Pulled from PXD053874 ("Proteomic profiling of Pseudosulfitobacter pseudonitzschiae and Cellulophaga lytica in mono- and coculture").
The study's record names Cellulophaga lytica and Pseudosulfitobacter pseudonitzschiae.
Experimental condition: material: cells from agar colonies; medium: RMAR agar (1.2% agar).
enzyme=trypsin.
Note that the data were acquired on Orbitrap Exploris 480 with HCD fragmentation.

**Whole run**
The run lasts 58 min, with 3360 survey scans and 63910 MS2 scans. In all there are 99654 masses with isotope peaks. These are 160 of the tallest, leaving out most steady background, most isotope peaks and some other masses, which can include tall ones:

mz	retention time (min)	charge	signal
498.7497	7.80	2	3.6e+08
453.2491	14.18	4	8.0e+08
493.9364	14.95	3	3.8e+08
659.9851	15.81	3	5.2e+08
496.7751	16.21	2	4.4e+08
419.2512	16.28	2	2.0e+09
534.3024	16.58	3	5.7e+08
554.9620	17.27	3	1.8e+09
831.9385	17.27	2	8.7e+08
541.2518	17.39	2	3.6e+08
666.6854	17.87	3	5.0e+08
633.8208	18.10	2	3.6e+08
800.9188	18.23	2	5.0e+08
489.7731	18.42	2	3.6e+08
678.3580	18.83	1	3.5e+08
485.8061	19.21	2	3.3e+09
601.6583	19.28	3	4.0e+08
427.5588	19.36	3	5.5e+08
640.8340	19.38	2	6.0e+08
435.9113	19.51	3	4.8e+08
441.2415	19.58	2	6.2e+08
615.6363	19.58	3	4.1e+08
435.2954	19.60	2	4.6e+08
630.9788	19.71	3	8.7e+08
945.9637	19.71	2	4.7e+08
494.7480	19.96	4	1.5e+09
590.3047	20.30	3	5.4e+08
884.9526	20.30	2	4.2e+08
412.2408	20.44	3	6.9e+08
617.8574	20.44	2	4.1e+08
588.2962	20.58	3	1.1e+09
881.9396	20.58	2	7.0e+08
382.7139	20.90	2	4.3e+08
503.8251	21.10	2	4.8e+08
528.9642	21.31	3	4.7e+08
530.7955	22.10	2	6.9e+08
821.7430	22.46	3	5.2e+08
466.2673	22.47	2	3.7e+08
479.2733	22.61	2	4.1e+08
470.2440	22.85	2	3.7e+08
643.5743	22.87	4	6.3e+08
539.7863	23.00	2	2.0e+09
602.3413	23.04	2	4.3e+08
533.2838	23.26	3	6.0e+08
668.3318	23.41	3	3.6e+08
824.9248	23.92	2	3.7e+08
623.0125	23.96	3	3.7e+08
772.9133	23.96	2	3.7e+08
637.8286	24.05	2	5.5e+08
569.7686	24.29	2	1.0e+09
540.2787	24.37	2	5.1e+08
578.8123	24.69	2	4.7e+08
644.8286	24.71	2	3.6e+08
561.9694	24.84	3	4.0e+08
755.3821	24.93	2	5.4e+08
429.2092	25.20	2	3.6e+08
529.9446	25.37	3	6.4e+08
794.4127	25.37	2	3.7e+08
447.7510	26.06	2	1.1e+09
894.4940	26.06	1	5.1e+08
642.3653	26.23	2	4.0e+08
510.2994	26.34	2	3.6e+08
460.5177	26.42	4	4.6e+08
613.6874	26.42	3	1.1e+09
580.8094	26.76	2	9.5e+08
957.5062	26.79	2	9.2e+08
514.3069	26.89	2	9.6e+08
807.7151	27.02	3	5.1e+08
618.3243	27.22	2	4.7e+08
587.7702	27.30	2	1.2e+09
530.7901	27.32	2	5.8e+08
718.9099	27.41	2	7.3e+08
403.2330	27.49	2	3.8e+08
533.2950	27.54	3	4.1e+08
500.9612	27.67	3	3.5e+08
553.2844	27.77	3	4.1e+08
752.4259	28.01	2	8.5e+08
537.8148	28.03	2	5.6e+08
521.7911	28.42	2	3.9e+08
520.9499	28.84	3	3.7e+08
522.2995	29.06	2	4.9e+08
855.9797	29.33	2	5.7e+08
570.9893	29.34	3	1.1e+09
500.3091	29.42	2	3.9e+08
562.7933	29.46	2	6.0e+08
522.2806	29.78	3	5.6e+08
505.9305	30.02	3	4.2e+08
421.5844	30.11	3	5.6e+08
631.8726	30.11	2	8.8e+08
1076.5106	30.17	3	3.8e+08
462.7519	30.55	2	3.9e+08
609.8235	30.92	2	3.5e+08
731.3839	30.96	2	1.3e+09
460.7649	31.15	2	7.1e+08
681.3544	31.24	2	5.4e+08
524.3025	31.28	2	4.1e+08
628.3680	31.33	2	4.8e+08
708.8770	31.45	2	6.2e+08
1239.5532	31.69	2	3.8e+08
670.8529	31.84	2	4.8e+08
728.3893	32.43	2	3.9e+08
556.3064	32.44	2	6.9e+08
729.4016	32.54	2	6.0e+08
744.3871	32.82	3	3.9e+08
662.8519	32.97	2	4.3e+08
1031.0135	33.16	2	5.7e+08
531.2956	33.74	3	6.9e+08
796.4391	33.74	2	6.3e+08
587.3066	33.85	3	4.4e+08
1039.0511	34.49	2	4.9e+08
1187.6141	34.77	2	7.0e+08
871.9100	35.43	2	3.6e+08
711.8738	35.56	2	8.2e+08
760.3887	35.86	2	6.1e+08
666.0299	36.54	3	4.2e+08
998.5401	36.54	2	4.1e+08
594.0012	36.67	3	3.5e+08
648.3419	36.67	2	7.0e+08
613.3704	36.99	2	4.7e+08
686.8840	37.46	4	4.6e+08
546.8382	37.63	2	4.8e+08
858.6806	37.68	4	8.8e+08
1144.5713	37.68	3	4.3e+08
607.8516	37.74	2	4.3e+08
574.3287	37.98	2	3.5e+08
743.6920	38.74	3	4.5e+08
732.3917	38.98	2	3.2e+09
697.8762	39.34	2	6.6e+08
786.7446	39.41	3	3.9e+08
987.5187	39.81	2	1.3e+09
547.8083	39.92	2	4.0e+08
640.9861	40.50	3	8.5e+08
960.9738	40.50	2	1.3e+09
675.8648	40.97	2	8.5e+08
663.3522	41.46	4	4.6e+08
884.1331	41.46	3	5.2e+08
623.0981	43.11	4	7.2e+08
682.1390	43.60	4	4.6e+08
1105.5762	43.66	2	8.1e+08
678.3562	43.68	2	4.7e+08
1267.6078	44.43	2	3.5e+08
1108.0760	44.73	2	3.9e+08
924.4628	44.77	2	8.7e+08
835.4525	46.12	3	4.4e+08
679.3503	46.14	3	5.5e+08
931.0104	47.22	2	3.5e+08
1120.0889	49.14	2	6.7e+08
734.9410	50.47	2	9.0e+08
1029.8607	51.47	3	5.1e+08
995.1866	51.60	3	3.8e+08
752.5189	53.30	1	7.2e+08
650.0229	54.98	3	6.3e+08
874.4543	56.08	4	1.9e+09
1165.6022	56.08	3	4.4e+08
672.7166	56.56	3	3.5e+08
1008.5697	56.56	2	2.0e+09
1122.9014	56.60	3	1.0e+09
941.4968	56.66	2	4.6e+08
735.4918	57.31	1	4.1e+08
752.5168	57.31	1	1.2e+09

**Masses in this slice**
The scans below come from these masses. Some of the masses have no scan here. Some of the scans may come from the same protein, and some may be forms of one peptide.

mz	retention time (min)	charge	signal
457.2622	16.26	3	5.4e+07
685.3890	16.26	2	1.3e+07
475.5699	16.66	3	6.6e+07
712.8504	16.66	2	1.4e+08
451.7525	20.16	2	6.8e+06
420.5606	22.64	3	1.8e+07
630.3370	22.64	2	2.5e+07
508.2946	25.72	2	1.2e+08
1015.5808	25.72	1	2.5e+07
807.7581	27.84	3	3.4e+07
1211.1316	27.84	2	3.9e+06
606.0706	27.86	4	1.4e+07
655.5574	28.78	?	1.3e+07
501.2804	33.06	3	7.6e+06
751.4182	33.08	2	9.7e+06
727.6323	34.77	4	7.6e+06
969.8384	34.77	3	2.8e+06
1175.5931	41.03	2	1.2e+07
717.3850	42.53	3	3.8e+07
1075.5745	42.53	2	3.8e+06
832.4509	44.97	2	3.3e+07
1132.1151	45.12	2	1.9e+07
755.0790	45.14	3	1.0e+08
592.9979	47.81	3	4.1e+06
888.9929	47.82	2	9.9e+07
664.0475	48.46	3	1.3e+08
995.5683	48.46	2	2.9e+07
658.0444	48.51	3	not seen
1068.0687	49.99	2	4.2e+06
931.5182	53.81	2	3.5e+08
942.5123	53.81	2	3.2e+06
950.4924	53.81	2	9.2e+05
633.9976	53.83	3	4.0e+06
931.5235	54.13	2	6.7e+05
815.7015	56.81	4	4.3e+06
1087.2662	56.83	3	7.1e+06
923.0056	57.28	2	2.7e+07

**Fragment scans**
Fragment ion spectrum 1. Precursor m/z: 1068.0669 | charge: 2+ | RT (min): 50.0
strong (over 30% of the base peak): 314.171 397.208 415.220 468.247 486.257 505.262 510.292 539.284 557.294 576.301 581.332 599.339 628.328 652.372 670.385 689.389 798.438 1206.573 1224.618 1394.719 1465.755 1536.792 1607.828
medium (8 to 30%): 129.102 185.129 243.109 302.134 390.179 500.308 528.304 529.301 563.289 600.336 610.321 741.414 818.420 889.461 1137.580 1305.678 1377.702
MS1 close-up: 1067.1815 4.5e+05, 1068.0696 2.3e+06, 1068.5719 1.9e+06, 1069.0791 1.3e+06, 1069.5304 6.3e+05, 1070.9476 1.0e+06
Ion assignments: 505.26 is y5; 576.30 is y6 +A; 689.39 is y7 +L; 818.42 is y8 +E; 889.46 is y9 +A; 1137.58 is y11 +TF; 1224.62 is y12 +S; 1394.72 is y14 +GI; 1465.76 is y15 +A; 1536.79 is y16 +A; 1607.83 is y17 +A; 185.13 is b2 +IA; 314.17 is b3 +E; 415.22 is b4 +T; 528.30 is b5 +L; 599.34 is b6 +A; 670.39 is b7 +A; 741.41 is b8 +A; 798.44 is b9 +G; 1377.70 is y14-17; 397.21 is b4-18; 510.29 is b5-18; 581.33 is b6-18; 652.37 is b7-18; 500.31 is a5; 302.13 is int. AET
Sequences that fit:
* IAETLAAAGISTFAELAKTDAA [99%]

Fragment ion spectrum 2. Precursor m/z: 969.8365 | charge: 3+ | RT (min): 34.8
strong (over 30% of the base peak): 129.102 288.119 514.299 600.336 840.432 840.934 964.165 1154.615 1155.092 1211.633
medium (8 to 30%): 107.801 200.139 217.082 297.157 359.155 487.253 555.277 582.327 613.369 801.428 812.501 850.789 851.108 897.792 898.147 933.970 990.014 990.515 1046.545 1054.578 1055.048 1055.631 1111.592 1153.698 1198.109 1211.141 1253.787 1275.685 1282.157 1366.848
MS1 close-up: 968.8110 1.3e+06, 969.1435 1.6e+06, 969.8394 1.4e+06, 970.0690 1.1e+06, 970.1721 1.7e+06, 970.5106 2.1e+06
Ion assignments: 514.30 is y5; 801.43 is y7 +TW; 840.43 is y15^2; 990.01 is y18^2 +IAD; 1046.55 is y19^2 +I; 1211.14 is y22^2 +ISE; 217.08 is b2 +TD; 288.12 is b3 +A; 359.16 is b4 +A; 487.25 is b5 +K; 600.34 is b6 +I; 129.10 is y1-18; 200.14 is y2-18; 582.33 is b6-18; 1211.63 is b12-17; 964.17 is prec-17^3; 297.16 is int. PAQ; 840.93 is y15^2 M+1; 990.52 is y18^2 M+1
Sequences that fit:
* TDAAKISEIIADVRGNHVTDTWPAQAK [90%]

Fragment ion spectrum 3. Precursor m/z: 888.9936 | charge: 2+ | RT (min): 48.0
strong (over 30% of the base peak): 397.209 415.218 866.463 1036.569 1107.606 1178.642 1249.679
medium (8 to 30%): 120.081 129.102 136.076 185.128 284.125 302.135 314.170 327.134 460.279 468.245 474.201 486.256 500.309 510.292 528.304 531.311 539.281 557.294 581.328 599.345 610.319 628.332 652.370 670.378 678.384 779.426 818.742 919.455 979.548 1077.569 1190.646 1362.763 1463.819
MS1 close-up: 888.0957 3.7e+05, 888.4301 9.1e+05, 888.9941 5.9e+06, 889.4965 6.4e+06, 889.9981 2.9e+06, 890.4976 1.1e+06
Relative to scan 1, this peptide measures about 358.15 Da lighter. Shared peaks include scan 1's b2, b3, b4, b5, b6 and b7. Moved by the same mass: that scan's y8 to 460.28 (y4 here), y9 to 531.31 (y5 here), y11 to 779.43 (y7 here), y12 to 866.46 (y8 here), y14 to 1036.57 (y10 here).
Ion assignments: 460.28 is y4; 531.31 is y5 +A; 678.38 is y6 +F; 779.43 is y7 +T; 866.46 is y8 +S; 979.55 is y9 +I; 1036.57 is y10 +G; 1107.61 is y11 +A; 1178.64 is y12 +A; 1249.68 is y13 +A; 1362.76 is y14 +L; 1463.82 is y15 +T; 185.13 is b2 +IA; 314.17 is b3 +E; 415.22 is b4 +T; 528.30 is b5 +L; 599.35 is b6 +A; 670.38 is b7 +A; 129.10 is y1-18; 397.21 is b4-18; 510.29 is b5-18; 581.33 is b6-18; 652.37 is b7-18; 500.31 is a5; 284.13 is int. AET-18; 302.14 is int. AET; 120.08 is immonium F
Sequences that fit:
* IAETLAAAGISTFAELAK [99%]

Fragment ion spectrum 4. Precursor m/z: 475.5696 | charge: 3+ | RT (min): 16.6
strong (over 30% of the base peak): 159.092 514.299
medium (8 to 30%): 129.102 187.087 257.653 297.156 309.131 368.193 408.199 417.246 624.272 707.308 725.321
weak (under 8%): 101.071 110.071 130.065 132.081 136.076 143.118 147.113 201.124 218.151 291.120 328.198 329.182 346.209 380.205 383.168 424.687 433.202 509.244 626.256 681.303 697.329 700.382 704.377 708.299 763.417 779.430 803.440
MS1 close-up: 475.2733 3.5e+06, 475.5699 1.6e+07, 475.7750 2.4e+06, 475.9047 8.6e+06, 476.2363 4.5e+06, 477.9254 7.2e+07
Ion assignments: 147.11 is y1 +K; 218.15 is y2 +A; 346.21 is y3 +Q; 417.25 is y4 +A; 514.30 is y5 +P; 257.65 is y5^2; 700.38 is y6 +W; 309.13 is b3 +GNH; 408.20 is b4 +V; 509.24 is b5 +T; 624.27 is b6 +D; 725.32 is b7 +T; 129.10 is y1-18; 201.12 is y2-17; 328.20 is y3-18; 329.18 is y3-17; 291.12 is b3-18; 707.31 is b7-18; 708.30 is b7-17; 380.21 is a4; 697.33 is a7; 297.16 is int. PAQ; 368.19 is int. PAQA; 101.07 is immonium Q; 110.07 is immonium H; 159.09 is immonium W
Sequences that fit:
* GNHVTDTWPAQAK [99%]

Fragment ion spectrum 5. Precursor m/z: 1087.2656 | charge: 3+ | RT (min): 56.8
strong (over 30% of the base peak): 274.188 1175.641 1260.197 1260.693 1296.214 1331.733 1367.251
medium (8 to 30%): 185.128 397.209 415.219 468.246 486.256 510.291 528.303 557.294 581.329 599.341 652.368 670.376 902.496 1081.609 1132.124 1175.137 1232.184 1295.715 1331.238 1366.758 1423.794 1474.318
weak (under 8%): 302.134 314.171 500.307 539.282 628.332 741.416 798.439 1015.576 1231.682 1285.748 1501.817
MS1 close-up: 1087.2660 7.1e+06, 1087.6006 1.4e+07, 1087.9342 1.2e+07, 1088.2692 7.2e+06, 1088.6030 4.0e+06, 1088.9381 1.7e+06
Against scan 1, the neutral mass is about 1124.66 Da heavier. Shared peaks include scan 1's b2, b3, b4, b5, b6, b7, b8 and b9.
Ion assignments: 274.19 is y2 +VR; 902.50 is y8; 1015.58 is y9 +I; 1285.75 is y12 +AAK; 1501.82 is y14 +TD; 1175.14 is y22^2; 1231.68 is y23^2 +I; 1260.20 is y24^2 +G; 1295.72 is y25^2 +A; 1331.24 is y26^2 +A; 1366.76 is y27^2 +A; 185.13 is b2 +IA; 314.17 is b3 +E; 415.22 is b4 +T; 528.30 is b5 +L; 599.34 is b6 +A; 670.38 is b7 +A; 741.42 is b8 +A; 798.44 is b9 +G; 397.21 is b4-18; 510.29 is b5-18; 581.33 is b6-18; 652.37 is b7-18; 500.31 is a5; 302.13 is int. AET; 1175.64 is y22^2 M+1
Sequences that fit:
* IAETLAAAGISTFAELAKTDAAKISEIIADVR [90%]

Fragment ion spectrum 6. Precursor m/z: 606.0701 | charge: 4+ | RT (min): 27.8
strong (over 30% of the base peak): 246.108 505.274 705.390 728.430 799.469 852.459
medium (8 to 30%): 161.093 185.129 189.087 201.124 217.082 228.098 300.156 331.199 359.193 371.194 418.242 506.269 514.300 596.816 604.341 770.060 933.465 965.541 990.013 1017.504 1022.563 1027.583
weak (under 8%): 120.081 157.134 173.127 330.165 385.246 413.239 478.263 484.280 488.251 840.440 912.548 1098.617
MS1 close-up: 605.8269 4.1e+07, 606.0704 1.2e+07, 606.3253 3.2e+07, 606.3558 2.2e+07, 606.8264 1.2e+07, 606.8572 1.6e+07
Relative to scan 2, this peptide measures about 486.24 Da lighter. The peaks in common include scan 2's y5, y15^2 and y18^2.
Ion assignments: 514.30 is y5; 1017.50 is y9; 840.44 is y15^2; 933.47 is y17^2 +AD; 990.01 is y18^2 +I; 770.06 is y21^3 +SEI; 201.12 is b2 +IS; 330.17 is b3 +E; 173.13 is a2
Sequences that fit:
* ISEIIADVRGNHVTDTWPAQAK [90%]
Apparently also in the isolation window: TSGLFTVSSGVR, 2+, precursor 605.83. Ions: 189.09 is b2; 246.11 is b3; 359.19 is b4; 418.24 is y4; 505.27 is y5; 604.34 is y6; 705.39 is y7; 852.46 is y8; 965.54 is y9; 1022.56 is y10

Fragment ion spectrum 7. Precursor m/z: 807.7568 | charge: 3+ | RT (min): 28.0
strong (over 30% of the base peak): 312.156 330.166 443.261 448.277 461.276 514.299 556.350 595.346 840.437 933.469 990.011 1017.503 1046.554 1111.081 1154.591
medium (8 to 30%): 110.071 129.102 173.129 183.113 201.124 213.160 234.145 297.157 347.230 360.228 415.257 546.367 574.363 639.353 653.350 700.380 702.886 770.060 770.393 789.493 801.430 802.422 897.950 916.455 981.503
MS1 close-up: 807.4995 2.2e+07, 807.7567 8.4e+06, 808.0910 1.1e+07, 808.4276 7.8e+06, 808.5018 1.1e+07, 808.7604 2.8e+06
Same neutral mass as scan 6, at another charge and at about the same time. The peaks in common include that scan's b2, b3, y5, y9, y15^2, y17^2, y18^2 and y21^3.
Ion assignments: 514.30 is y5; 700.38 is y6 +W; 801.43 is y7 +T; 916.46 is y8 +D; 1017.50 is y9 +T; 840.44 is y15^2; 897.95 is y16^2 +D; 933.47 is y17^2 +A; 990.01 is y18^2 +I; 1046.55 is y19^2 +I; 1111.08 is y20^2 +E; 1154.59 is y21^2 +S; 770.06 is y21^3; 201.12 is b2 +IS; 330.17 is b3 +E; 653.35 is b12^2; 702.89 is b13^2 +V; 129.10 is y1-18; 981.50 is y18-17^2; 183.11 is b2-18; 312.16 is b3-18; 173.13 is a2; 297.16 is int. PAQ; 110.07 is immonium H; 770.39 is y21^3 M+1
Sequences that fit:
* ISEIIADVRGNHVTDTWPAQAK [98%]

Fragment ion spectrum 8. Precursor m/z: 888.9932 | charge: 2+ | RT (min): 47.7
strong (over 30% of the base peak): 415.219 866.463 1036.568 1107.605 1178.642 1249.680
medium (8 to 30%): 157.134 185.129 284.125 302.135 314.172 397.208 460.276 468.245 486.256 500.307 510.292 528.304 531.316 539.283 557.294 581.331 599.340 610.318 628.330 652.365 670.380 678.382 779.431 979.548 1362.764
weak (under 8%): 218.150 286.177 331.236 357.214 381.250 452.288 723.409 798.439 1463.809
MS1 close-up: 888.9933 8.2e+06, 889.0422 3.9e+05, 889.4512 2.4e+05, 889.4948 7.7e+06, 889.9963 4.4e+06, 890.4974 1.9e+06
Same precursor as scan 3 and at about the same time. Shared peaks include scan 3's y8, y9, y10, y11, y12, y13, y14 and y15.
Ion assignments: 218.15 is y2 +AK; 331.24 is y3 +L; 460.28 is y4 +E; 531.32 is y5 +A; 678.38 is y6 +F; 779.43 is y7 +T; 866.46 is y8 +S; 979.55 is y9 +I; 1036.57 is y10 +G; 1107.61 is y11 +A; 1178.64 is y12 +A; 1249.68 is y13 +A; 1362.76 is y14 +L; 1463.81 is y15 +T; 185.13 is b2 +IA; 314.17 is b3 +E; 415.22 is b4 +T; 528.30 is b5 +L; 599.34 is b6 +A; 670.38 is b7 +A; 798.44 is b9 +AG; 397.21 is b4-18; 510.29 is b5-18; 581.33 is b6-18; 652.37 is b7-18; 723.41 is b8-18; 157.13 is a2; 286.18 is a3; 500.31 is a5; 284.13 is int. AET-18; 302.14 is int. AET; 357.21 is int. TLAA
Sequences that fit:
* IAETLAAAGISTFAELAK [99%]

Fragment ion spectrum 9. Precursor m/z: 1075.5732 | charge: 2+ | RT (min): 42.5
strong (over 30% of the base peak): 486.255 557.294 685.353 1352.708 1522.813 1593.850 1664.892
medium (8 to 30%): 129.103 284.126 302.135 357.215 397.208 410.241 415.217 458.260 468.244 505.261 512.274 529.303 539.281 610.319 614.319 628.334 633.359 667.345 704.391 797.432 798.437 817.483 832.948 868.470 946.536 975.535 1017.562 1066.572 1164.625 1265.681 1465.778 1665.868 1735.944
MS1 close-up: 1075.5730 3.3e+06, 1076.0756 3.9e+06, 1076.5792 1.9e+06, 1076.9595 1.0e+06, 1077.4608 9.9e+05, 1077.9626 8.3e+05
Ion assignments: 505.26 is y5; 633.36 is y6 +K; 704.39 is y7 +A; 817.48 is y8 +L; 946.54 is y9 +E; 1017.56 is y10 +A; 1164.63 is y11 +F; 1265.68 is y12 +T; 1352.71 is y13 +S; 1465.78 is y14 +I; 1522.81 is y15 +G; 1593.85 is y16 +A; 797.43 is y16^2; 1664.89 is y17 +A; 832.95 is y17^2; 1735.94 is y18 +A; 868.47 is y18^2; 975.54 is y20^2 +TL; 302.14 is b3 +AET; 415.22 is b4 +L; 486.26 is b5 +A; 557.29 is b6 +A; 628.33 is b7 +A; 685.35 is b8 +G; 798.44 is b9 +I; 129.10 is y1-18; 284.13 is b3-18; 397.21 is b4-18; 468.24 is b5-18; 539.28 is b6-18; 610.32 is b7-18; 667.35 is b8-18; 458.26 is a5; 529.30 is a6; 1066.57 is prec-18^2; 357.22 is int. TLAA
Sequences that fit:
* AETLAAAGISTFAELAKTDAAK [99%]

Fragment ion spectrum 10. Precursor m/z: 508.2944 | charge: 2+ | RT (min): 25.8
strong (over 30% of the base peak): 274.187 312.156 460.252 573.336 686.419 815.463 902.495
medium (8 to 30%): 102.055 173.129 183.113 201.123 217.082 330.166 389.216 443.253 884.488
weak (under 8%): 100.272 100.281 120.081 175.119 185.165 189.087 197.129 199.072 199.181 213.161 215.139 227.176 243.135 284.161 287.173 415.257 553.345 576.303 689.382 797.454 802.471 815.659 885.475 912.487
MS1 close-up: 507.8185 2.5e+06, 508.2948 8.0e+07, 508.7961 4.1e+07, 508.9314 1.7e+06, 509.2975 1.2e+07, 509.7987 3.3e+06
Relative to scan 7, this peptide measures about 1405.67 Da lighter. Recurring here: scan 7's b2 and b3. Shifted by that mass, divided by the ion's charge: that scan's y18^2 to 287.17 (y5^2 here).
Ion assignments: 175.12 is y1 +R; 274.19 is y2 +V; 389.22 is y3 +D; 460.25 is y4 +A; 573.34 is y5 +I; 287.17 is y5^2; 686.42 is y6 +I; 815.46 is y7 +E; 902.50 is y8 +S; 201.12 is b2 +IS; 330.17 is b3 +E; 443.25 is b4 +I; 797.45 is y7-18; 884.49 is y8-18; 885.48 is y8-17; 183.11 is b2-18; 312.16 is b3-18; 173.13 is a2; 415.26 is a4; 189.09 is int. SE-28; 199.07 is int. SE-18; 199.18 is int. II-28; 215.14 is int. EI-28; 217.08 is int. SE; 227.18 is int. II; 243.14 is int. EI; 102.06 is immonium E
Sequences that fit:
* ISEIIADVR [99%]

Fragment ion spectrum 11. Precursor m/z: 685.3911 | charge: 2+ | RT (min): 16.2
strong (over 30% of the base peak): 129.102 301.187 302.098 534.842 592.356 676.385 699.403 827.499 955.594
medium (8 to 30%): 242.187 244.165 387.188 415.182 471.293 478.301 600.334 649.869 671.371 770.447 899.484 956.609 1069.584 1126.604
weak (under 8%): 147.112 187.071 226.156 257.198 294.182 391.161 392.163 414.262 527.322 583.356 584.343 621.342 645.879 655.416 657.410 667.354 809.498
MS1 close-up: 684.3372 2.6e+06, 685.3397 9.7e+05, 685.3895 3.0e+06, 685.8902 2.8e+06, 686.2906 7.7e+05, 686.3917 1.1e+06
Ion assignments: 147.11 is y1 +K; 244.17 is y2 +P; 301.19 is y3 +G; 471.29 is y5 +GI; 600.33 is y6 +E; 699.40 is y7 +V; 827.50 is y8 +K; 955.59 is y9 +K; 478.30 is y9^2; 534.84 is y10^2 +L; 592.36 is y11^2 +D; 649.87 is y12^2 +D; 187.07 is b2 +AD; 302.10 is b3 +D; 415.18 is b4 +L; 671.37 is b6 +KK; 770.45 is b7 +V; 899.48 is b8 +E; 1069.58 is b10 +GI; 1126.60 is b11 +G; 129.10 is y1-18; 226.16 is y2-18; 583.36 is y11-18^2; 387.19 is a4; 676.39 is prec-18^2; 242.19 is int. LK; 257.20 is int. KK
Sequences that fit:
* ADDLKKVEGIGPK [99%]

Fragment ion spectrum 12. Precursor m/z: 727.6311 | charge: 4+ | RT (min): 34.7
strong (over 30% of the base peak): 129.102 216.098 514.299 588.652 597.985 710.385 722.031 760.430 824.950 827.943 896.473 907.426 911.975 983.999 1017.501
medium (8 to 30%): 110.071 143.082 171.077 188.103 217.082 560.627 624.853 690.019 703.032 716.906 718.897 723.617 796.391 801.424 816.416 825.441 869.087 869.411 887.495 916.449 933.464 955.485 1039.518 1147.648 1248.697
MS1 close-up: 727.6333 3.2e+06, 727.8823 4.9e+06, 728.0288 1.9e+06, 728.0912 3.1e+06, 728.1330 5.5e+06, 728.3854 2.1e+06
Same neutral mass as scan 2, at another charge and at about the same time. Shared peaks include scan 2's b2, y5 and y7.
Ion assignments: 514.30 is y5; 801.42 is y7 +TW; 916.45 is y8 +D; 1017.50 is y9 +T; 560.63 is y15^3; 933.46 is y17^2 +AD; 217.08 is b2 +TD; 816.42 is b8; 827.94 is b16^2; 896.47 is b17^2 +H; 597.99 is b17^3; 703.03 is b20^3 +VTD; 129.10 is y1-18; 110.07 is immonium H
Sequences that fit:
* TDAAKISEIIADVRGNHVTDTWPAQAK [90%]

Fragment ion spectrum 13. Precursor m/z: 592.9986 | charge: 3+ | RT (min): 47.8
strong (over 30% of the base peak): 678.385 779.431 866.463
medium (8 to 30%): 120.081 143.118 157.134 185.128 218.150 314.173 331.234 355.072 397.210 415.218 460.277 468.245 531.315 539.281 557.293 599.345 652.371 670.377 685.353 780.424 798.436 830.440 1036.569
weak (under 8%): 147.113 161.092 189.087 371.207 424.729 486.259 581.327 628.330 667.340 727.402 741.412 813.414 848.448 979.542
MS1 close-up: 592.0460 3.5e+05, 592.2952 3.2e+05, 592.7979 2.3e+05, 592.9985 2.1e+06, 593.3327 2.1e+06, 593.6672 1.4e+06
Same neutral mass as scan 3, in a different charge state and at about the same time. The peaks in common include scan 3's b7, y4, y5, y6, y7, y8, y9 and y10.
Ion assignments: 147.11 is y1 +K; 218.15 is y2 +A; 331.23 is y3 +L; 460.28 is y4 +E; 531.32 is y5 +A; 678.39 is y6 +F; 779.43 is y7 +T; 866.46 is y8 +S; 979.54 is y9 +I; 1036.57 is y10 +G; 185.13 is b2 +IA; 314.17 is b3 +E; 415.22 is b4 +T; 599.35 is b6 +LA; 670.38 is b7 +A; 741.41 is b8 +A; 798.44 is b9 +G; 848.45 is y8-18; 424.73 is y8-18^2; 397.21 is b4-18; 581.33 is b6-18; 652.37 is b7-18; 780.42 is b9-18; 157.13 is a2; 161.09 is int. ST-28; 189.09 is int. ST; 120.08 is immonium F
Sequences that fit:
* IAETLAAAGISTFAELAK [98%]

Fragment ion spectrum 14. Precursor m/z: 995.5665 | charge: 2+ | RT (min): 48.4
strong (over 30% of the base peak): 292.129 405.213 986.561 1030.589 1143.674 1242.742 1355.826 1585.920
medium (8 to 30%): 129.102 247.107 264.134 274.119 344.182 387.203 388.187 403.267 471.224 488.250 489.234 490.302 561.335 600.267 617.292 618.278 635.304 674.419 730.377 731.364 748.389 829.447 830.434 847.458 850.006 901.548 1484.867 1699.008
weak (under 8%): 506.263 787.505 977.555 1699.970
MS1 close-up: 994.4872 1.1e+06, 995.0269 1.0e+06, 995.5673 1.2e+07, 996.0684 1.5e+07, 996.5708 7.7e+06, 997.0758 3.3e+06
Ion assignments: 403.27 is y4; 490.30 is y5 +S; 561.34 is y6 +A; 674.42 is y7 +L; 787.51 is y8 +I; 901.55 is y9 +N; 1030.59 is y10 +E; 1143.67 is y11 +I; 1242.74 is y12 +V; 1355.83 is y13 +I; 1484.87 is y14 +E; 1585.92 is y15 +T; 1699.01 is y16 +L; 850.01 is y16^2; 292.13 is b2 +QY; 405.21 is b3 +L; 506.26 is b4 +T; 635.30 is b5 +E; 748.39 is b6 +I; 847.46 is b7 +V; 129.10 is y1-18; 274.12 is b2-18; 387.20 is b3-18; 388.19 is b3-17; 488.25 is b4-18; 489.23 is b4-17; 617.29 is b5-18; 618.28 is b5-17; 730.38 is b6-18; 731.36 is b6-17; 829.45 is b7-18; 830.43 is b7-17; 264.13 is a2; 986.56 is prec-18^2; 344.18 is int. LTE
Sequences that fit:
* QYLTEIVIENILASGAKK [99%]

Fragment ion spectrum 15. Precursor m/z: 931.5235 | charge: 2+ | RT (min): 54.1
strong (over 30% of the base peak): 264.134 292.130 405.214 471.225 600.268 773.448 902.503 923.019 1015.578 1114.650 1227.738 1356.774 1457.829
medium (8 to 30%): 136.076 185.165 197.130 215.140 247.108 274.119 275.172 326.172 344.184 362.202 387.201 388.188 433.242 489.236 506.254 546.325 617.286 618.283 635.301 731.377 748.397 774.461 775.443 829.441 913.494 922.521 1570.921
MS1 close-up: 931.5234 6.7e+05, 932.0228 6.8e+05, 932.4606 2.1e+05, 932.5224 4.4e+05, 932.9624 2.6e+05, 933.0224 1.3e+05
Against scan 14, this peptide measures about 128.09 Da lighter. Recurring here: scan 14's b2, b3, b4, b5 and b6. Shifted by that mass: scan 14's y6 to 433.24 (y5 here), y7 to 546.33 (y6 here), y9 to 773.45 (y8 here), y10 to 902.50 (y9 here), y11 to 1015.58 (y10 here).
Ion assignments: 275.17 is y3 +GAK; 362.20 is y4 +S; 433.24 is y5 +A; 546.33 is y6 +L; 773.45 is y8 +NI; 902.50 is y9 +E; 1015.58 is y10 +I; 1114.65 is y11 +V; 1227.74 is y12 +I; 1356.77 is y13 +E; 1457.83 is y14 +T; 1570.92 is y15 +L; 292.13 is b2 +QY; 405.21 is b3 +L; 506.25 is b4 +T; 635.30 is b5 +E; 748.40 is b6 +I; 274.12 is b2-18; 387.20 is b3-18; 388.19 is b3-17; 489.24 is b4-17; 617.29 is b5-18; 618.28 is b5-17; 829.44 is b7-18; 264.13 is a2; 922.52 is prec-18^2; 923.02 is prec-17^2; 197.13 is int. LT-18; 215.14 is int. LT; 326.17 is int. LTE-18; 344.18 is int. LTE; 136.08 is immonium Y
Sequences that fit:
* QYLTEIVIENILASGAK [99%]

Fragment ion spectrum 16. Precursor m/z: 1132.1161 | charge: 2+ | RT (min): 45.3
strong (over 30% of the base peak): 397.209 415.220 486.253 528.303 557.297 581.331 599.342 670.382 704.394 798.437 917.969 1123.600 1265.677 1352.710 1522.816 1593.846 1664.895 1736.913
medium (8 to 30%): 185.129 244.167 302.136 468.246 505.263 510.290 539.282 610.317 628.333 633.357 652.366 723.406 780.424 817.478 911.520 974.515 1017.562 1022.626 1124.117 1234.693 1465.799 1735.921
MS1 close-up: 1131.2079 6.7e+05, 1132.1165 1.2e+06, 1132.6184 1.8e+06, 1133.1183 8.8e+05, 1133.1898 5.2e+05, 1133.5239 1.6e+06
Compared with scan 9, this peptide measures about 113.09 Da heavier. Recurring here: that scan's y10, y12, y13, y14, y15, y16, y17 and y18. Shifted by that mass: that scan's b3 to 415.22 (b4 here), b4 to 528.30 (b5 here), b5 to 599.34 (b6 here), b6 to 670.38 (b7 here), b8 to 798.44 (b9 here).
Ion assignments: 505.26 is y5; 633.36 is y6 +K; 704.39 is y7 +A; 817.48 is y8 +L; 1017.56 is y10 +AE; 1265.68 is y12 +TF; 1352.71 is y13 +S; 1465.80 is y14 +I; 1522.82 is y15 +G; 1593.85 is y16 +A; 1664.90 is y17 +A; 1735.92 is y18 +A; 185.13 is b2 +IA; 415.22 is b4 +ET; 528.30 is b5 +L; 599.34 is b6 +A; 670.38 is b7 +A; 798.44 is b9 +AG; 911.52 is b10 +I; 397.21 is b4-18; 510.29 is b5-18; 581.33 is b6-18; 652.37 is b7-18; 723.41 is b8-18; 780.42 is b9-18; 1123.60 is prec-17^2; 302.14 is int. AET; 1736.91 is y18 M+1
Sequences that fit:
* IAETLAAAGISTFAELAKTDAAK [99%]

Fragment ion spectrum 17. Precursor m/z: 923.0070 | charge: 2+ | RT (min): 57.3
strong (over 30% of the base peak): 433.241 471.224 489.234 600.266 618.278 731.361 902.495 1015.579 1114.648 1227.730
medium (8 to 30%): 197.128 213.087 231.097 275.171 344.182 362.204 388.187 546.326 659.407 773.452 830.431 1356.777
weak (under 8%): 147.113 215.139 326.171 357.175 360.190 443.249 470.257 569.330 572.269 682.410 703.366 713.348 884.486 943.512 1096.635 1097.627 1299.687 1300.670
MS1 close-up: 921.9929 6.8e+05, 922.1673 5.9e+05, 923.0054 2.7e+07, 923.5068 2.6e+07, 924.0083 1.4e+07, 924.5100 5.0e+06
Relative to scan 15, this peptide measures about 17.03 Da lighter. Shared peaks include that scan's y5, y6, y8, y9, y10, y11, y12 and y13. Moved by the same mass: scan 15's b3 to 388.19, b5 to 618.28, b6 to 731.36.
Ion assignments: 147.11 is y1 +K; 275.17 is y3 +GA; 362.20 is y4 +S; 433.24 is y5 +A; 546.33 is y6 +L; 659.41 is y7 +I; 773.45 is y8 +N; 902.50 is y9 +E; 1015.58 is y10 +I; 1114.65 is y11 +V; 1227.73 is y12 +I; 1356.78 is y13 +E; 388.19 is b3 +[Gln->pyro-Glu]-QYL; 489.23 is b4 +T; 618.28 is b5 +E; 731.36 is b6 +I; 830.43 is b7 +V; 943.51 is b8 +I; 1299.69 is b11 +ENI; 884.49 is y9-18; 1096.64 is y11-18; 1097.63 is y11-17; 471.22 is b4-18; 600.27 is b5-18; 713.35 is b6-18; 360.19 is a3; 703.37 is a6; 197.13 is int. LT-18; 213.09 is int. TE-18; 215.14 is int. LT; 231.10 is int. TE; 326.17 is int. LTE-18; 344.18 is int. LTE; 357.18 is int. IEN; 443.25 is int. TEIV
Sequences that fit:
* [Gln->pyro-Glu]-QYLTEIVIENILASGAK [99%]

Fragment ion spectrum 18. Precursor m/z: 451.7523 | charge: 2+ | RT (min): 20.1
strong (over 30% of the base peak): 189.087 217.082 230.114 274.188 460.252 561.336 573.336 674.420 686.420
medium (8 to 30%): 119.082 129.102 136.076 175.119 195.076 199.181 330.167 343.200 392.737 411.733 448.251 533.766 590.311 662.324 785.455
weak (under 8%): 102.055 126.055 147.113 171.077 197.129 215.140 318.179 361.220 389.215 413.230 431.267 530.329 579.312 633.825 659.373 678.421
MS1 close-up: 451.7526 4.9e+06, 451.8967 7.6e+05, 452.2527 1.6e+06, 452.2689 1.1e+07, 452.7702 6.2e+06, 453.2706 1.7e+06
Compared with scan 10, the neutral mass is about 113.08 Da lighter. Recurring here: that scan's y1, y2, y3, y4, y5 and y6. Shifted by that mass: scan 10's b3 to 217.08 (b2 here), b4 to 330.17 (b3 here).
Ion assignments: 175.12 is y1 +R; 274.19 is y2 +V; 389.22 is y3 +D; 460.25 is y4 +A; 573.34 is y5 +I; 686.42 is y6 +I; 217.08 is b2 +SE; 330.17 is b3 +I; 189.09 is a2; 102.06 is immonium E
Sequences that fit:
* SEIIADVR [99%]

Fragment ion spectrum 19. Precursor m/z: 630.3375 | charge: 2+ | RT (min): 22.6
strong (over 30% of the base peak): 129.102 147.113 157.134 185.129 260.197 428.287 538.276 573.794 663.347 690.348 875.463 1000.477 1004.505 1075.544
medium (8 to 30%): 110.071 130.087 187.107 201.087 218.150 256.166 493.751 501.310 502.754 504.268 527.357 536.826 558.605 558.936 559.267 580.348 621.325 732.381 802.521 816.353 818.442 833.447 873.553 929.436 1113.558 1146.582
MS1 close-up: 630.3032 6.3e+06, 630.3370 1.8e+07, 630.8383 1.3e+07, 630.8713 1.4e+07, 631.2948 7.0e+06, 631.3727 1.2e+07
Ion assignments: 147.11 is y1 +K; 260.20 is y2 +L; 504.27 is y4 +DE; 690.35 is y5 +W; 818.44 is y6 +K; 875.46 is y7 +G; 1004.51 is y8 +E; 502.75 is y8^2; 1075.54 is y9 +A; 538.28 is y9^2; 1146.58 is y10 +A; 573.79 is y10^2; 185.13 is b2 +LA; 256.17 is b3 +A; 1000.48 is b9; 1113.56 is b10 +L; 129.10 is y1-18; 130.09 is y1-17; 493.75 is y8-18^2; 157.13 is a2; 621.33 is prec-18^2; 201.09 is int. AE
Sequences that fit:
* LAAEGKWDELK [99%]
Apparently also in the isolation window: TSAGAAFKVPIAK, 2+, precursor 630.87. Ions: 218.15 is y2; 428.29 is y4; 527.36 is y5; 802.52 is y7; 833.45 is b9; 873.55 is y8

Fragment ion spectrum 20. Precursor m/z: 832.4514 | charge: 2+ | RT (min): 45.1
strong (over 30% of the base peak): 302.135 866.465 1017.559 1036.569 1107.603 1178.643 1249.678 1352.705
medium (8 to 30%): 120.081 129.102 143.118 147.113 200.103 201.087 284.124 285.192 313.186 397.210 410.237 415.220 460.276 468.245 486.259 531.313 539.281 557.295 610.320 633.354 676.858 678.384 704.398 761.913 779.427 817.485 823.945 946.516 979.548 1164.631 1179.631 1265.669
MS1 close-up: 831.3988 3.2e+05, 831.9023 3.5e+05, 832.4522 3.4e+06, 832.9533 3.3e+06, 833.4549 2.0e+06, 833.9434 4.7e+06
Against scan 8, this peptide measures about 113.08 Da lighter. Shared peaks include that scan's y6, y7, y8, y9, y10, y11, y12 and y13. Moved by the same mass: that scan's b3 to 201.09 (b2 here), b4 to 302.14 (b3 here), b5 to 415.22 (b4 here), b6 to 486.26 (b5 here), b7 to 557.30 (b6 here).
Ion assignments: 147.11 is y1 +K; 460.28 is y4 +ELA; 531.31 is y5 +A; 678.38 is y6 +F; 779.43 is y7 +T; 866.47 is y8 +S; 979.55 is y9 +I; 1036.57 is y10 +G; 1107.60 is y11 +A; 1178.64 is y12 +A; 1249.68 is y13 +A; 201.09 is b2 +AE; 302.14 is b3 +T; 415.22 is b4 +L; 486.26 is b5 +A; 557.30 is b6 +A; 129.10 is y1-18; 284.12 is b3-18; 397.21 is b4-18; 468.25 is b5-18; 539.28 is b6-18; 610.32 is b7-18; 823.95 is prec-17^2; 200.10 is int. AAG; 313.19 is int. AAGI; 120.08 is immonium F
Sequences that fit:
* AETLAAAGISTFAELAK [99%]

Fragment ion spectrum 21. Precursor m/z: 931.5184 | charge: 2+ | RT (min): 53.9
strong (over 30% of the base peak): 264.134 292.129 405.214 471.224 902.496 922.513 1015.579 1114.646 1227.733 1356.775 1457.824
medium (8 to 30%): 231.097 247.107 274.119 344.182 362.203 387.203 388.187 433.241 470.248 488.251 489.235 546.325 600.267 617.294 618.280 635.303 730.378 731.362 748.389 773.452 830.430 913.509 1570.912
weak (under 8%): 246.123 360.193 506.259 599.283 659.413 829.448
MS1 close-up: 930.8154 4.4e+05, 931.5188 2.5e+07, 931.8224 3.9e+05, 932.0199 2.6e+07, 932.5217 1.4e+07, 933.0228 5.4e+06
The same precursor as scan 15 and at about the same time. Shared peaks include that scan's y8, y9, y10, y11, y12, y13, y14 and y15.
Ion assignments: 362.20 is y4; 433.24 is y5 +A; 546.33 is y6 +L; 659.41 is y7 +I; 773.45 is y8 +N; 902.50 is y9 +E; 1015.58 is y10 +I; 1114.65 is y11 +V; 1227.73 is y12 +I; 1356.78 is y13 +E; 1457.82 is y14 +T; 1570.91 is y15 +L; 292.13 is b2 +QY; 405.21 is b3 +L; 506.26 is b4 +T; 635.30 is b5 +E; 748.39 is b6 +I; 274.12 is b2-18; 387.20 is b3-18; 388.19 is b3-17; 488.25 is b4-18; 489.24 is b4-17; 617.29 is b5-18; 618.28 is b5-17; 730.38 is b6-18; 731.36 is b6-17; 829.45 is b7-18; 830.43 is b7-17; 264.13 is a2; 922.51 is prec-18^2; 231.10 is int. TE; 344.18 is int. LTE
Sequences that fit:
* QYLTEIVIENILASGAK [99%]

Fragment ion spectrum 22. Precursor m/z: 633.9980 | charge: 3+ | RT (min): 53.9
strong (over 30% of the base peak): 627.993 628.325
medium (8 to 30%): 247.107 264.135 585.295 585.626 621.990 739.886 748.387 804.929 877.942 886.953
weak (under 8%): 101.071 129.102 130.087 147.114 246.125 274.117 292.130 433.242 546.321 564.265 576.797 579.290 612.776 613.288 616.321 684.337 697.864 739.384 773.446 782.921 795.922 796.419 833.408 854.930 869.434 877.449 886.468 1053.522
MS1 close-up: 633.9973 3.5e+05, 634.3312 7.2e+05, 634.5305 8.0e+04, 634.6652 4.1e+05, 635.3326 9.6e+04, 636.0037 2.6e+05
Relative to scan 15, this peptide measures about 37.94 Da heavier. The peaks in common include scan 15's b2, b6, y5, y6 and y8. Moved by the same mass: that scan's y10 to 1053.52.
Ion assignments: 147.11 is y1 +K; 433.24 is y5; 546.32 is y6 +L; 773.45 is y8 +NI; 1053.52 is y10 +IE[Cation:Ca]; 576.80 is y11^2 +V; 697.86 is y13^2 +EI; 804.93 is y15^2 +LT; 886.47 is y16^2 +Y; 292.13 is b2 +QY; 748.39 is b6; 129.10 is y1-18; 130.09 is y1-17; 739.38 is y14-18^2; 739.89 is y14-17^2; 795.92 is y15-18^2; 796.42 is y15-17^2; 877.45 is y16-18^2; 877.94 is y16-17^2; 274.12 is b2-18; 101.07 is a1; 264.14 is a2; 627.99 is prec-18^3; 628.33 is prec-17^3
Sequences that fit:
* QYLTEIVIENILASGAK, carrying a calcium ion in place of two protons (+37.947 Da) at an undetermined site [90%]

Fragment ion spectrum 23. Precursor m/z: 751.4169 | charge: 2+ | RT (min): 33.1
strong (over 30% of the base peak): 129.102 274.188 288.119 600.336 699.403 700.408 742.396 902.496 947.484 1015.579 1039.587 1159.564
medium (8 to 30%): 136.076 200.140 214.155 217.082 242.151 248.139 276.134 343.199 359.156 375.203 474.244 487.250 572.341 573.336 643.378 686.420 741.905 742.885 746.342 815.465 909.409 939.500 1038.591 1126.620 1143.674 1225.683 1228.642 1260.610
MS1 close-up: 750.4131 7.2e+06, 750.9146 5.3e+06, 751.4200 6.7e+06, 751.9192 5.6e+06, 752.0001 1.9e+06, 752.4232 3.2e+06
Relative to scan 10, the neutral mass is about 486.25 Da heavier. The peaks in common include that scan's y2, y5, y6, y7 and y8.
Ion assignments: 274.19 is y2 +VR; 573.34 is y5 +IAD; 686.42 is y6 +I; 815.47 is y7 +E; 902.50 is y8 +S; 1015.58 is y9 +I; 1143.67 is y10 +K; 572.34 is y10^2; 643.38 is y12^2 +AA; 217.08 is b2 +TD; 288.12 is b3 +A; 359.16 is b4 +A; 487.25 is b5 +K; 600.34 is b6 +I; 1228.64 is b12; 200.14 is int. AK
Sequences that fit:
* TDAAKISEIIADVR [99%]
Apparently also in the isolation window: QLTPDPWTDITSK, 2+, precursor 751.38. Ions: 242.15 is b2; 343.20 is b3; 947.48 is y8; 1159.56 is y10; 1260.61 is y11

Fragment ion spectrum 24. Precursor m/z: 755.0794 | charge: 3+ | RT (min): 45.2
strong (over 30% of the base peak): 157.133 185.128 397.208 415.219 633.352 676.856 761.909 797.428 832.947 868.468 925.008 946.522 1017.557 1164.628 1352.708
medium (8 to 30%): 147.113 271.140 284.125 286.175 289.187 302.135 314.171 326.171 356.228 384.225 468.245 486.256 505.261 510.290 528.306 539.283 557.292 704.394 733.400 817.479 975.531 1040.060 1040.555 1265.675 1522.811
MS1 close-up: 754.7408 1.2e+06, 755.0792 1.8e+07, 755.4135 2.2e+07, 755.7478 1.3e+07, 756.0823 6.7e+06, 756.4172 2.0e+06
Same neutral mass as scan 16, at another charge and at about the same time. Recurring here: that scan's y5, y6, y7, y8, y10, y12, y13 and y15.
Ion assignments: 147.11 is y1 +K; 289.19 is y3 +AA; 505.26 is y5 +TD; 633.35 is y6 +K; 704.39 is y7 +A; 817.48 is y8 +L; 946.52 is y9 +E; 1017.56 is y10 +A; 1164.63 is y11 +F; 1265.68 is y12 +T; 1352.71 is y13 +S; 676.86 is y13^2; 733.40 is y14^2 +I; 1522.81 is y15 +G; 761.91 is y15^2; 797.43 is y16^2 +A; 832.95 is y17^2 +A; 868.47 is y18^2 +A; 925.01 is y19^2 +L; 975.53 is y20^2 +T; 1040.06 is y21^2 +E; 185.13 is b2 +IA; 314.17 is b3 +E; 415.22 is b4 +T; 528.31 is b5 +L; 397.21 is b4-18; 510.29 is b5-18; 157.13 is a2; 286.18 is a3; 271.14 is int. AAAG; 284.13 is int. AET-18; 302.14 is int. AET; 1040.56 is y21^2 M+1
Sequences that fit:
* IAETLAAAGISTFAELAKTDAAK [99%]

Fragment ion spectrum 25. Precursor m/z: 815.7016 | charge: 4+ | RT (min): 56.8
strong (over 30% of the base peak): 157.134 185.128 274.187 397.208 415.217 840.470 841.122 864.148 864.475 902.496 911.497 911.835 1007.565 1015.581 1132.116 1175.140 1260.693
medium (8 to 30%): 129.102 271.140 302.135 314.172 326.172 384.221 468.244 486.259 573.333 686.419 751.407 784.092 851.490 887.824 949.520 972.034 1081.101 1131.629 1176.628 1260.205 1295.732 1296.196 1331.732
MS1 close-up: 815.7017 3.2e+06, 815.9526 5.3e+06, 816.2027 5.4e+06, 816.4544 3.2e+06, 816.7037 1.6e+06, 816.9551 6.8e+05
The same neutral mass as scan 5, at another charge and at about the same time. The peaks in common include that scan's b3, b4, y2, y8, y9, y22^2, y24^2 and y25^2.
Ion assignments: 274.19 is y2 +VR; 573.33 is y5 +IAD; 686.42 is y6 +I; 902.50 is y8 +SE; 1015.58 is y9 +I; 751.41 is y14^2; 972.03 is y18^2; 1007.57 is y19^2 +A; 1081.10 is y20^2 +F; 1131.63 is y21^2 +T; 1175.14 is y22^2 +S; 1260.21 is y24^2 +GI; 840.47 is y24^3; 1295.73 is y25^2 +A; 864.15 is y25^3; 887.82 is y26^3 +A; 911.50 is y27^3 +A; 185.13 is b2 +IA; 314.17 is b3 +E; 415.22 is b4 +T; 397.21 is b4-18; 157.13 is a2; 271.14 is int. AAAG; 302.14 is int. AET; 911.84 is y27^3 M+1
Sequences that fit:
* IAETLAAAGISTFAELAKTDAAKISEIIADVR [99%]

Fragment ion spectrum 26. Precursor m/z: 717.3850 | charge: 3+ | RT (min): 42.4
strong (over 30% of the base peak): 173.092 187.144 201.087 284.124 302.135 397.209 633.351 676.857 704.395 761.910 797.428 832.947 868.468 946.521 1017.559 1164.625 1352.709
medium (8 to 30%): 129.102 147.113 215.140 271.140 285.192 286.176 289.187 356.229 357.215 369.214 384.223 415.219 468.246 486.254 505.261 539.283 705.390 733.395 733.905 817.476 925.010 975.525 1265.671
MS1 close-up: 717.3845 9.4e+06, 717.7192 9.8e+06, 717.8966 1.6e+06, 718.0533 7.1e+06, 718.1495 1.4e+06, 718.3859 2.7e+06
The same neutral mass as scan 9, in a different charge state and at about the same time. The peaks in common include that scan's y10, y11, y12, y13, y16^2, y17^2, y18^2 and y20^2.
Ion assignments: 147.11 is y1 +K; 289.19 is y3 +AA; 505.26 is y5 +TD; 633.35 is y6 +K; 704.40 is y7 +A; 817.48 is y8 +L; 946.52 is y9 +E; 1017.56 is y10 +A; 1164.63 is y11 +F; 1265.67 is y12 +T; 1352.71 is y13 +S; 676.86 is y13^2; 733.40 is y14^2 +I; 761.91 is y15^2 +G; 797.43 is y16^2 +A; 832.95 is y17^2 +A; 868.47 is y18^2 +A; 925.01 is y19^2 +L; 975.53 is y20^2 +T; 201.09 is b2 +AE; 302.14 is b3 +T; 415.22 is b4 +L; 486.25 is b5 +A; 129.10 is y1-18; 284.12 is b3-18; 397.21 is b4-18; 468.25 is b5-18; 539.28 is b6-18; 173.09 is a2; 187.14 is int. TL-28; 215.14 is int. TL; 271.14 is int. AAAG; 286.18 is int. TLA; 357.22 is int. TLAA
Sequences that fit:
* AETLAAAGISTFAELAKTDAAK [99%]

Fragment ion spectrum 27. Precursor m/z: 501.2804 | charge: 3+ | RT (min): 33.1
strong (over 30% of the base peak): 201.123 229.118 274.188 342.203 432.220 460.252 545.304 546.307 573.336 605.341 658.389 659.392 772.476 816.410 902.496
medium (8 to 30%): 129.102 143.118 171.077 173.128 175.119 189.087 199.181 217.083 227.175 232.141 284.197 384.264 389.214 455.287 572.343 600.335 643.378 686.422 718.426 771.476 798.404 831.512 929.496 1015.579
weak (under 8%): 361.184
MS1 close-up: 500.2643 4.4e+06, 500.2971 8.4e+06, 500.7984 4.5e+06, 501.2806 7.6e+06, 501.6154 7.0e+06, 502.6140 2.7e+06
Same neutral mass as scan 23, in a different charge state and at about the same time. Recurring here: that scan's b6, y2, y5, y6, y8, y9, y10^2 and y12^2.
Ion assignments: 175.12 is y1 +R; 274.19 is y2 +V; 389.21 is y3 +D; 460.25 is y4 +A; 573.34 is y5 +I; 686.42 is y6 +I; 902.50 is y8 +SE; 1015.58 is y9 +I; 572.34 is y10^2 +K; 643.38 is y12^2 +AA; 217.08 is b2 +TD; 600.34 is b6; 816.41 is b8 +SE; 929.50 is b9 +I; 798.40 is b8-18; 189.09 is a2; 384.26 is int. AAKI
Sequences that fit:
* TDAAKISEIIADVR [99%]
Apparently also in the isolation window: DIILLAEGR, 2+, precursor 500.30. Ions: 229.12 is b2; 232.14 is y2; 342.20 is b3; 361.18 is y3; 432.22 is y4; 455.29 is b4; 545.30 is y5; 658.39 is y6; 771.48 is y7

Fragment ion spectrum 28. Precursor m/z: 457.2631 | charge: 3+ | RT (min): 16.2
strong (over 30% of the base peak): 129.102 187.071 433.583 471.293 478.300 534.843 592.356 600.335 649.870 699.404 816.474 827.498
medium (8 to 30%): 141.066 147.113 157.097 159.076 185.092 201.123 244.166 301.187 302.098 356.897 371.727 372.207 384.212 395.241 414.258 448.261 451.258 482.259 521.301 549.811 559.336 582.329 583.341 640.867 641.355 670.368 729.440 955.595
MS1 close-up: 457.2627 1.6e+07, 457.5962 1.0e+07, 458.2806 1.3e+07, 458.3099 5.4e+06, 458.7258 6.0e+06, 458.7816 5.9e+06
Same neutral mass as scan 11, at another charge and at about the same time. Recurring here: that scan's y6, y7, y8, y9, y9^2, y10^2, y11^2 and y12^2.
Ion assignments: 147.11 is y1 +K; 244.17 is y2 +P; 301.19 is y3 +G; 471.29 is y5 +GI; 600.34 is y6 +E; 699.40 is y7 +V; 827.50 is y8 +K; 414.26 is y8^2; 955.60 is y9 +K; 478.30 is y9^2; 534.84 is y10^2 +L; 356.90 is y10^3; 592.36 is y11^2 +D; 395.24 is y11^3; 649.87 is y12^2 +D; 433.58 is y12^3; 187.07 is b2 +AD; 302.10 is b3 +D; 129.10 is y1-18; 582.33 is y6-18; 640.87 is y12-18^2; 641.36 is y12-17^2; 159.08 is a2; 451.26 is prec-18^3
Sequences that fit:
* ADDLKKVEGIGPK [99%]

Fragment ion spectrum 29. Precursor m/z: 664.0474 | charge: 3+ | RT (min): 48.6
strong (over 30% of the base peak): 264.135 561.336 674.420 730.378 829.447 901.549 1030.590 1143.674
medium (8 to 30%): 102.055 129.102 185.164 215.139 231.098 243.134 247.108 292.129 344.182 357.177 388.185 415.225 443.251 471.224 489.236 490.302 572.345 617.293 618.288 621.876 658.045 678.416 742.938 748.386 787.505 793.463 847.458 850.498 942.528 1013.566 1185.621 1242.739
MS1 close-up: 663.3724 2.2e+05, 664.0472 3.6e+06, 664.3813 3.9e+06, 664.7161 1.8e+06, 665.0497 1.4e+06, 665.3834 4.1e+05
The same neutral mass as scan 14, at another charge and at about the same time. Recurring here: scan 14's y5, y6, y7, y8, y9, y10, y11 and y12.
Ion assignments: 490.30 is y5; 561.34 is y6 +A; 674.42 is y7 +L; 787.51 is y8 +I; 901.55 is y9 +N; 1030.59 is y10 +E; 1143.67 is y11 +I; 572.35 is y11^2; 1242.74 is y12 +V; 621.88 is y12^2; 678.42 is y13^2 +I; 742.94 is y14^2 +E; 793.46 is y15^2 +T; 292.13 is b2 +QY; 748.39 is b6; 847.46 is b7 +V; 129.10 is y1-18; 1013.57 is y10-17; 388.19 is b3-17; 489.24 is b4-17; 617.29 is b5-18; 730.38 is b6-18; 829.45 is b7-18; 942.53 is b8-18; 1185.62 is b10-18; 264.14 is a2; 658.05 is prec-18^3; 215.14 is int. LT; 231.10 is int. TE; 243.13 is int. EI; 344.18 is int. LTE; 357.18 is int. IEN; 443.25 is int. TEIV; 102.06 is immonium E
Sequences that fit:
* QYLTEIVIENILASGAKK [99%]

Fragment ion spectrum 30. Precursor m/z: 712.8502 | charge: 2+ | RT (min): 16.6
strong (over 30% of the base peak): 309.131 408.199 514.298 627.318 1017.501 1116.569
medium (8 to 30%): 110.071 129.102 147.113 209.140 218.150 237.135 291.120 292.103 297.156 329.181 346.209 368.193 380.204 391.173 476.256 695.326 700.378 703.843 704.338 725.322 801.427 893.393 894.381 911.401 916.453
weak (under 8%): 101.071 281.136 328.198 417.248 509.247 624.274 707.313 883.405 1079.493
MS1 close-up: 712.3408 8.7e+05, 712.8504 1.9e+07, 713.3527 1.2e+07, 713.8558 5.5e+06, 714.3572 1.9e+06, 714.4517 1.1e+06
The same neutral mass as scan 4, in a different charge state and at about the same time. The peaks in common include that scan's b6, b7, y1, y2, y3, y4, y5 and y6.
Ion assignments: 147.11 is y1 +K; 218.15 is y2 +A; 346.21 is y3 +Q; 417.25 is y4 +A; 514.30 is y5 +P; 700.38 is y6 +W; 801.43 is y7 +T; 916.45 is y8 +D; 1017.50 is y9 +T; 1116.57 is y10 +V; 627.32 is y11^2 +H; 309.13 is b3 +GNH; 408.20 is b4 +V; 509.25 is b5 +T; 624.27 is b6 +D; 725.32 is b7 +T; 911.40 is b8 +W; 1079.49 is b10 +PA; 129.10 is y1-18; 328.20 is y3-18; 329.18 is y3-17; 291.12 is b3-18; 292.10 is b3-17; 391.17 is b4-17; 707.31 is b7-18; 893.39 is b8-18; 894.38 is b8-17; 281.14 is a3; 380.20 is a4; 883.41 is a8; 703.84 is prec-18^2; 704.34 is prec-17^2; 209.14 is int. HV-28; 237.14 is int. HV; 297.16 is int. PAQ; 368.19 is int. PAQA; 101.07 is immonium Q; 110.07 is immonium H
Sequences that fit:
* GNHVTDTWPAQAK [99%]

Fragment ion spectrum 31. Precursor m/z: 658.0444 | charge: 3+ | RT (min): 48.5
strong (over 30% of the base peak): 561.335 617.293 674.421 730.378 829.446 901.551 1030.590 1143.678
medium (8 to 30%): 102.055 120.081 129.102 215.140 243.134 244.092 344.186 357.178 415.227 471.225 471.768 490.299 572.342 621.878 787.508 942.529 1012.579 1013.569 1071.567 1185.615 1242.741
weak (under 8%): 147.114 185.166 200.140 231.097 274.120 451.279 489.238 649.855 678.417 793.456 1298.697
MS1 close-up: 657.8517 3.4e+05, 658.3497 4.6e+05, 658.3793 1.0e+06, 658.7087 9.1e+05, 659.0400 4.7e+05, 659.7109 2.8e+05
Relative to scan 14, the neutral mass is about 18.01 Da lighter. The peaks in common include that scan's y5, y6, y7, y8, y9, y10, y11 and y12. Moved by the same mass: scan 14's b5 to 617.29, b6 to 730.38, b7 to 829.45.
Ion assignments: 147.11 is y1 +K; 490.30 is y5; 561.34 is y6 +A; 674.42 is y7 +L; 787.51 is y8 +I; 901.55 is y9 +N; 451.28 is y9^2; 1030.59 is y10 +E; 1143.68 is y11 +I; 572.34 is y11^2; 1242.74 is y12 +V; 621.88 is y12^2; 678.42 is y13^2 +I; 617.29 is b5; 730.38 is b6 +I; 829.45 is b7 +V; 942.53 is b8 +I; 1071.57 is b9 +E; 1185.62 is b10 +N; 1298.70 is b11 +I; 129.10 is y1-18; 1012.58 is y10-18; 1013.57 is y10-17; 274.12 is b2-18; 471.23 is b4-17; 200.14 is int. AK; 215.14 is int. EI-28; 243.13 is int. EI; 244.09 is int. EN; 357.18 is int. IEN; 489.24 is int. YLT[Dehydrated]E; 102.06 is immonium E
Sequences that fit:
* QYLT[Dehydrated]EIVIENILASGAKK [65%]

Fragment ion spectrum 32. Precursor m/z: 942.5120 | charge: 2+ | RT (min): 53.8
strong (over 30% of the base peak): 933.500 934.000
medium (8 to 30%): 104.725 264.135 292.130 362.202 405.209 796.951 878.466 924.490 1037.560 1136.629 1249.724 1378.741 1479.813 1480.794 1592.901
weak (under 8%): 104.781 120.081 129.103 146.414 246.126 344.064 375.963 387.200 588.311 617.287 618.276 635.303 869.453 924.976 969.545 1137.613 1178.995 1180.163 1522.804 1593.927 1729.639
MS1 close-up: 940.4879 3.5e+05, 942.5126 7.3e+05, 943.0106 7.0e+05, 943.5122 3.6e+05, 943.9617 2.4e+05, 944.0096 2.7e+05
Compared with scan 15, this peptide measures about 21.98 Da heavier. Recurring here: scan 15's b2, b3, b5 and y4. Moved by the same mass: that scan's y9 to 924.49, y10 to 1037.56, y11 to 1136.63, y12 to 1249.72, y13 to 1378.74.
Ion assignments: 362.20 is y4; 924.49 is y9; 1037.56 is y10 +I; 1136.63 is y11 +V; 1249.72 is y12 +I; 1378.74 is y13 +E; 1479.81 is y14 +T; 1592.90 is y15 +L; 796.95 is y15^2; 878.47 is y16^2 +Y; 292.13 is b2 +QY; 405.21 is b3 +L; 635.30 is b5 +TE; 1522.80 is b13; 129.10 is y1-18; 387.20 is b3-18; 617.29 is b5-18; 618.28 is b5-17; 264.14 is a2; 933.50 is prec-18^2; 934.00 is prec-17^2
Sequences that fit:
* QYLTEIVIENILASGAK and a sodium ion in place of a proton (+21.982 Da), position not fixed by the fragments [90%]

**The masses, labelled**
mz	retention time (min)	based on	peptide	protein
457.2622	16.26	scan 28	ADDLKKVEGIGPK	rplU
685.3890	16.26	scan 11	ADDLKKVEGIGPK	rplU
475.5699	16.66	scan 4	GNHVTDTWPAQAK	rplU
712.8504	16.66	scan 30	GNHVTDTWPAQAK	rplU
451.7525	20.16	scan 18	SEIIADVR	rplU
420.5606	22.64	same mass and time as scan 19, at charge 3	LAAEGKWDELK	rplU
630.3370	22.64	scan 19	LAAEGKWDELK	rplU
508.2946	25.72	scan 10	ISEIIADVR	rplU
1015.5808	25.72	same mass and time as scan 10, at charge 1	ISEIIADVR	rplU
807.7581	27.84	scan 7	ISEIIADVRGNHVTDTWPAQAK	rplU
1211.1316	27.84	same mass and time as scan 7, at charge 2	ISEIIADVRGNHVTDTWPAQAK	rplU
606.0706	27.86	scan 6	ISEIIADVRGNHVTDTWPAQAK	rplU
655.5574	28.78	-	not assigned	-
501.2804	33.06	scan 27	TDAAKISEIIADVR	rplU
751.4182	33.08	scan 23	TDAAKISEIIADVR	rplU
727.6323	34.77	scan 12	TDAAKISEIIADVRGNHVTDTWPAQAK	rplU
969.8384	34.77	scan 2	TDAAKISEIIADVRGNHVTDTWPAQAK	rplU
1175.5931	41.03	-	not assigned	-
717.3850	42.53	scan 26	AETLAAAGISTFAELAKTDAAK	rplU
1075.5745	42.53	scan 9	AETLAAAGISTFAELAKTDAAK	rplU
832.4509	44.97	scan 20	AETLAAAGISTFAELAK	rplU
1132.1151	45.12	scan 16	IAETLAAAGISTFAELAKTDAAK	rplU
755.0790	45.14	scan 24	IAETLAAAGISTFAELAKTDAAK	rplU
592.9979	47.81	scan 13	IAETLAAAGISTFAELAK	rplU
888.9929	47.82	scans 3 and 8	IAETLAAAGISTFAELAK	rplU
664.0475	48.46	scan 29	QYLTEIVIENILASGAKK	rplU
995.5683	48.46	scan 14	QYLTEIVIENILASGAKK	rplU
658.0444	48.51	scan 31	QYLT[Dehydrated]EIVIENILASGAKK (uncertain)	rplU, if the peptide is right
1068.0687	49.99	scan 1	IAETLAAAGISTFAELAKTDAA	rplU
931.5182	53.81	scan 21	QYLTEIVIENILASGAK	rplU
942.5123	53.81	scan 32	QYLTEIVIENILASGAK and a sodium ion in place of a proton (+21.982 Da), position not fixed by the fragments	rplU
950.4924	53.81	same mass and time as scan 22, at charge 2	QYLTEIVIENILASGAK with a calcium ion in place of two protons (+37.947 Da); the site is not settled	rplU
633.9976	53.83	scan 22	QYLTEIVIENILASGAK with a calcium ion in place of two protons (+37.947 Da) (unlocalised)	rplU
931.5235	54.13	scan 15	QYLTEIVIENILASGAK	rplU
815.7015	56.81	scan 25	IAETLAAAGISTFAELAKTDAAKISEIIADVR	rplU
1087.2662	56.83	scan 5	IAETLAAAGISTFAELAKTDAAKISEIIADVR	rplU
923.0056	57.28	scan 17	[Gln->pyro-Glu]-QYLTEIVIENILASGAK	rplU

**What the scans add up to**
- Scans 1, 2, 3, 4, 5, 6, 7, 8, 9, 10, 11, 12, 13, 14, 15, 16, 17, 18, 19, 20, 21, 22, 23, 24, 25, 26, 27, 28, 29, 30 and 32: 16 peptides of Large ribosomal subunit protein bL21 (rplU, F0RE87). These scans cover residues 91-108 and 133-201 of its 212 residues. Scan 31 may belong here too.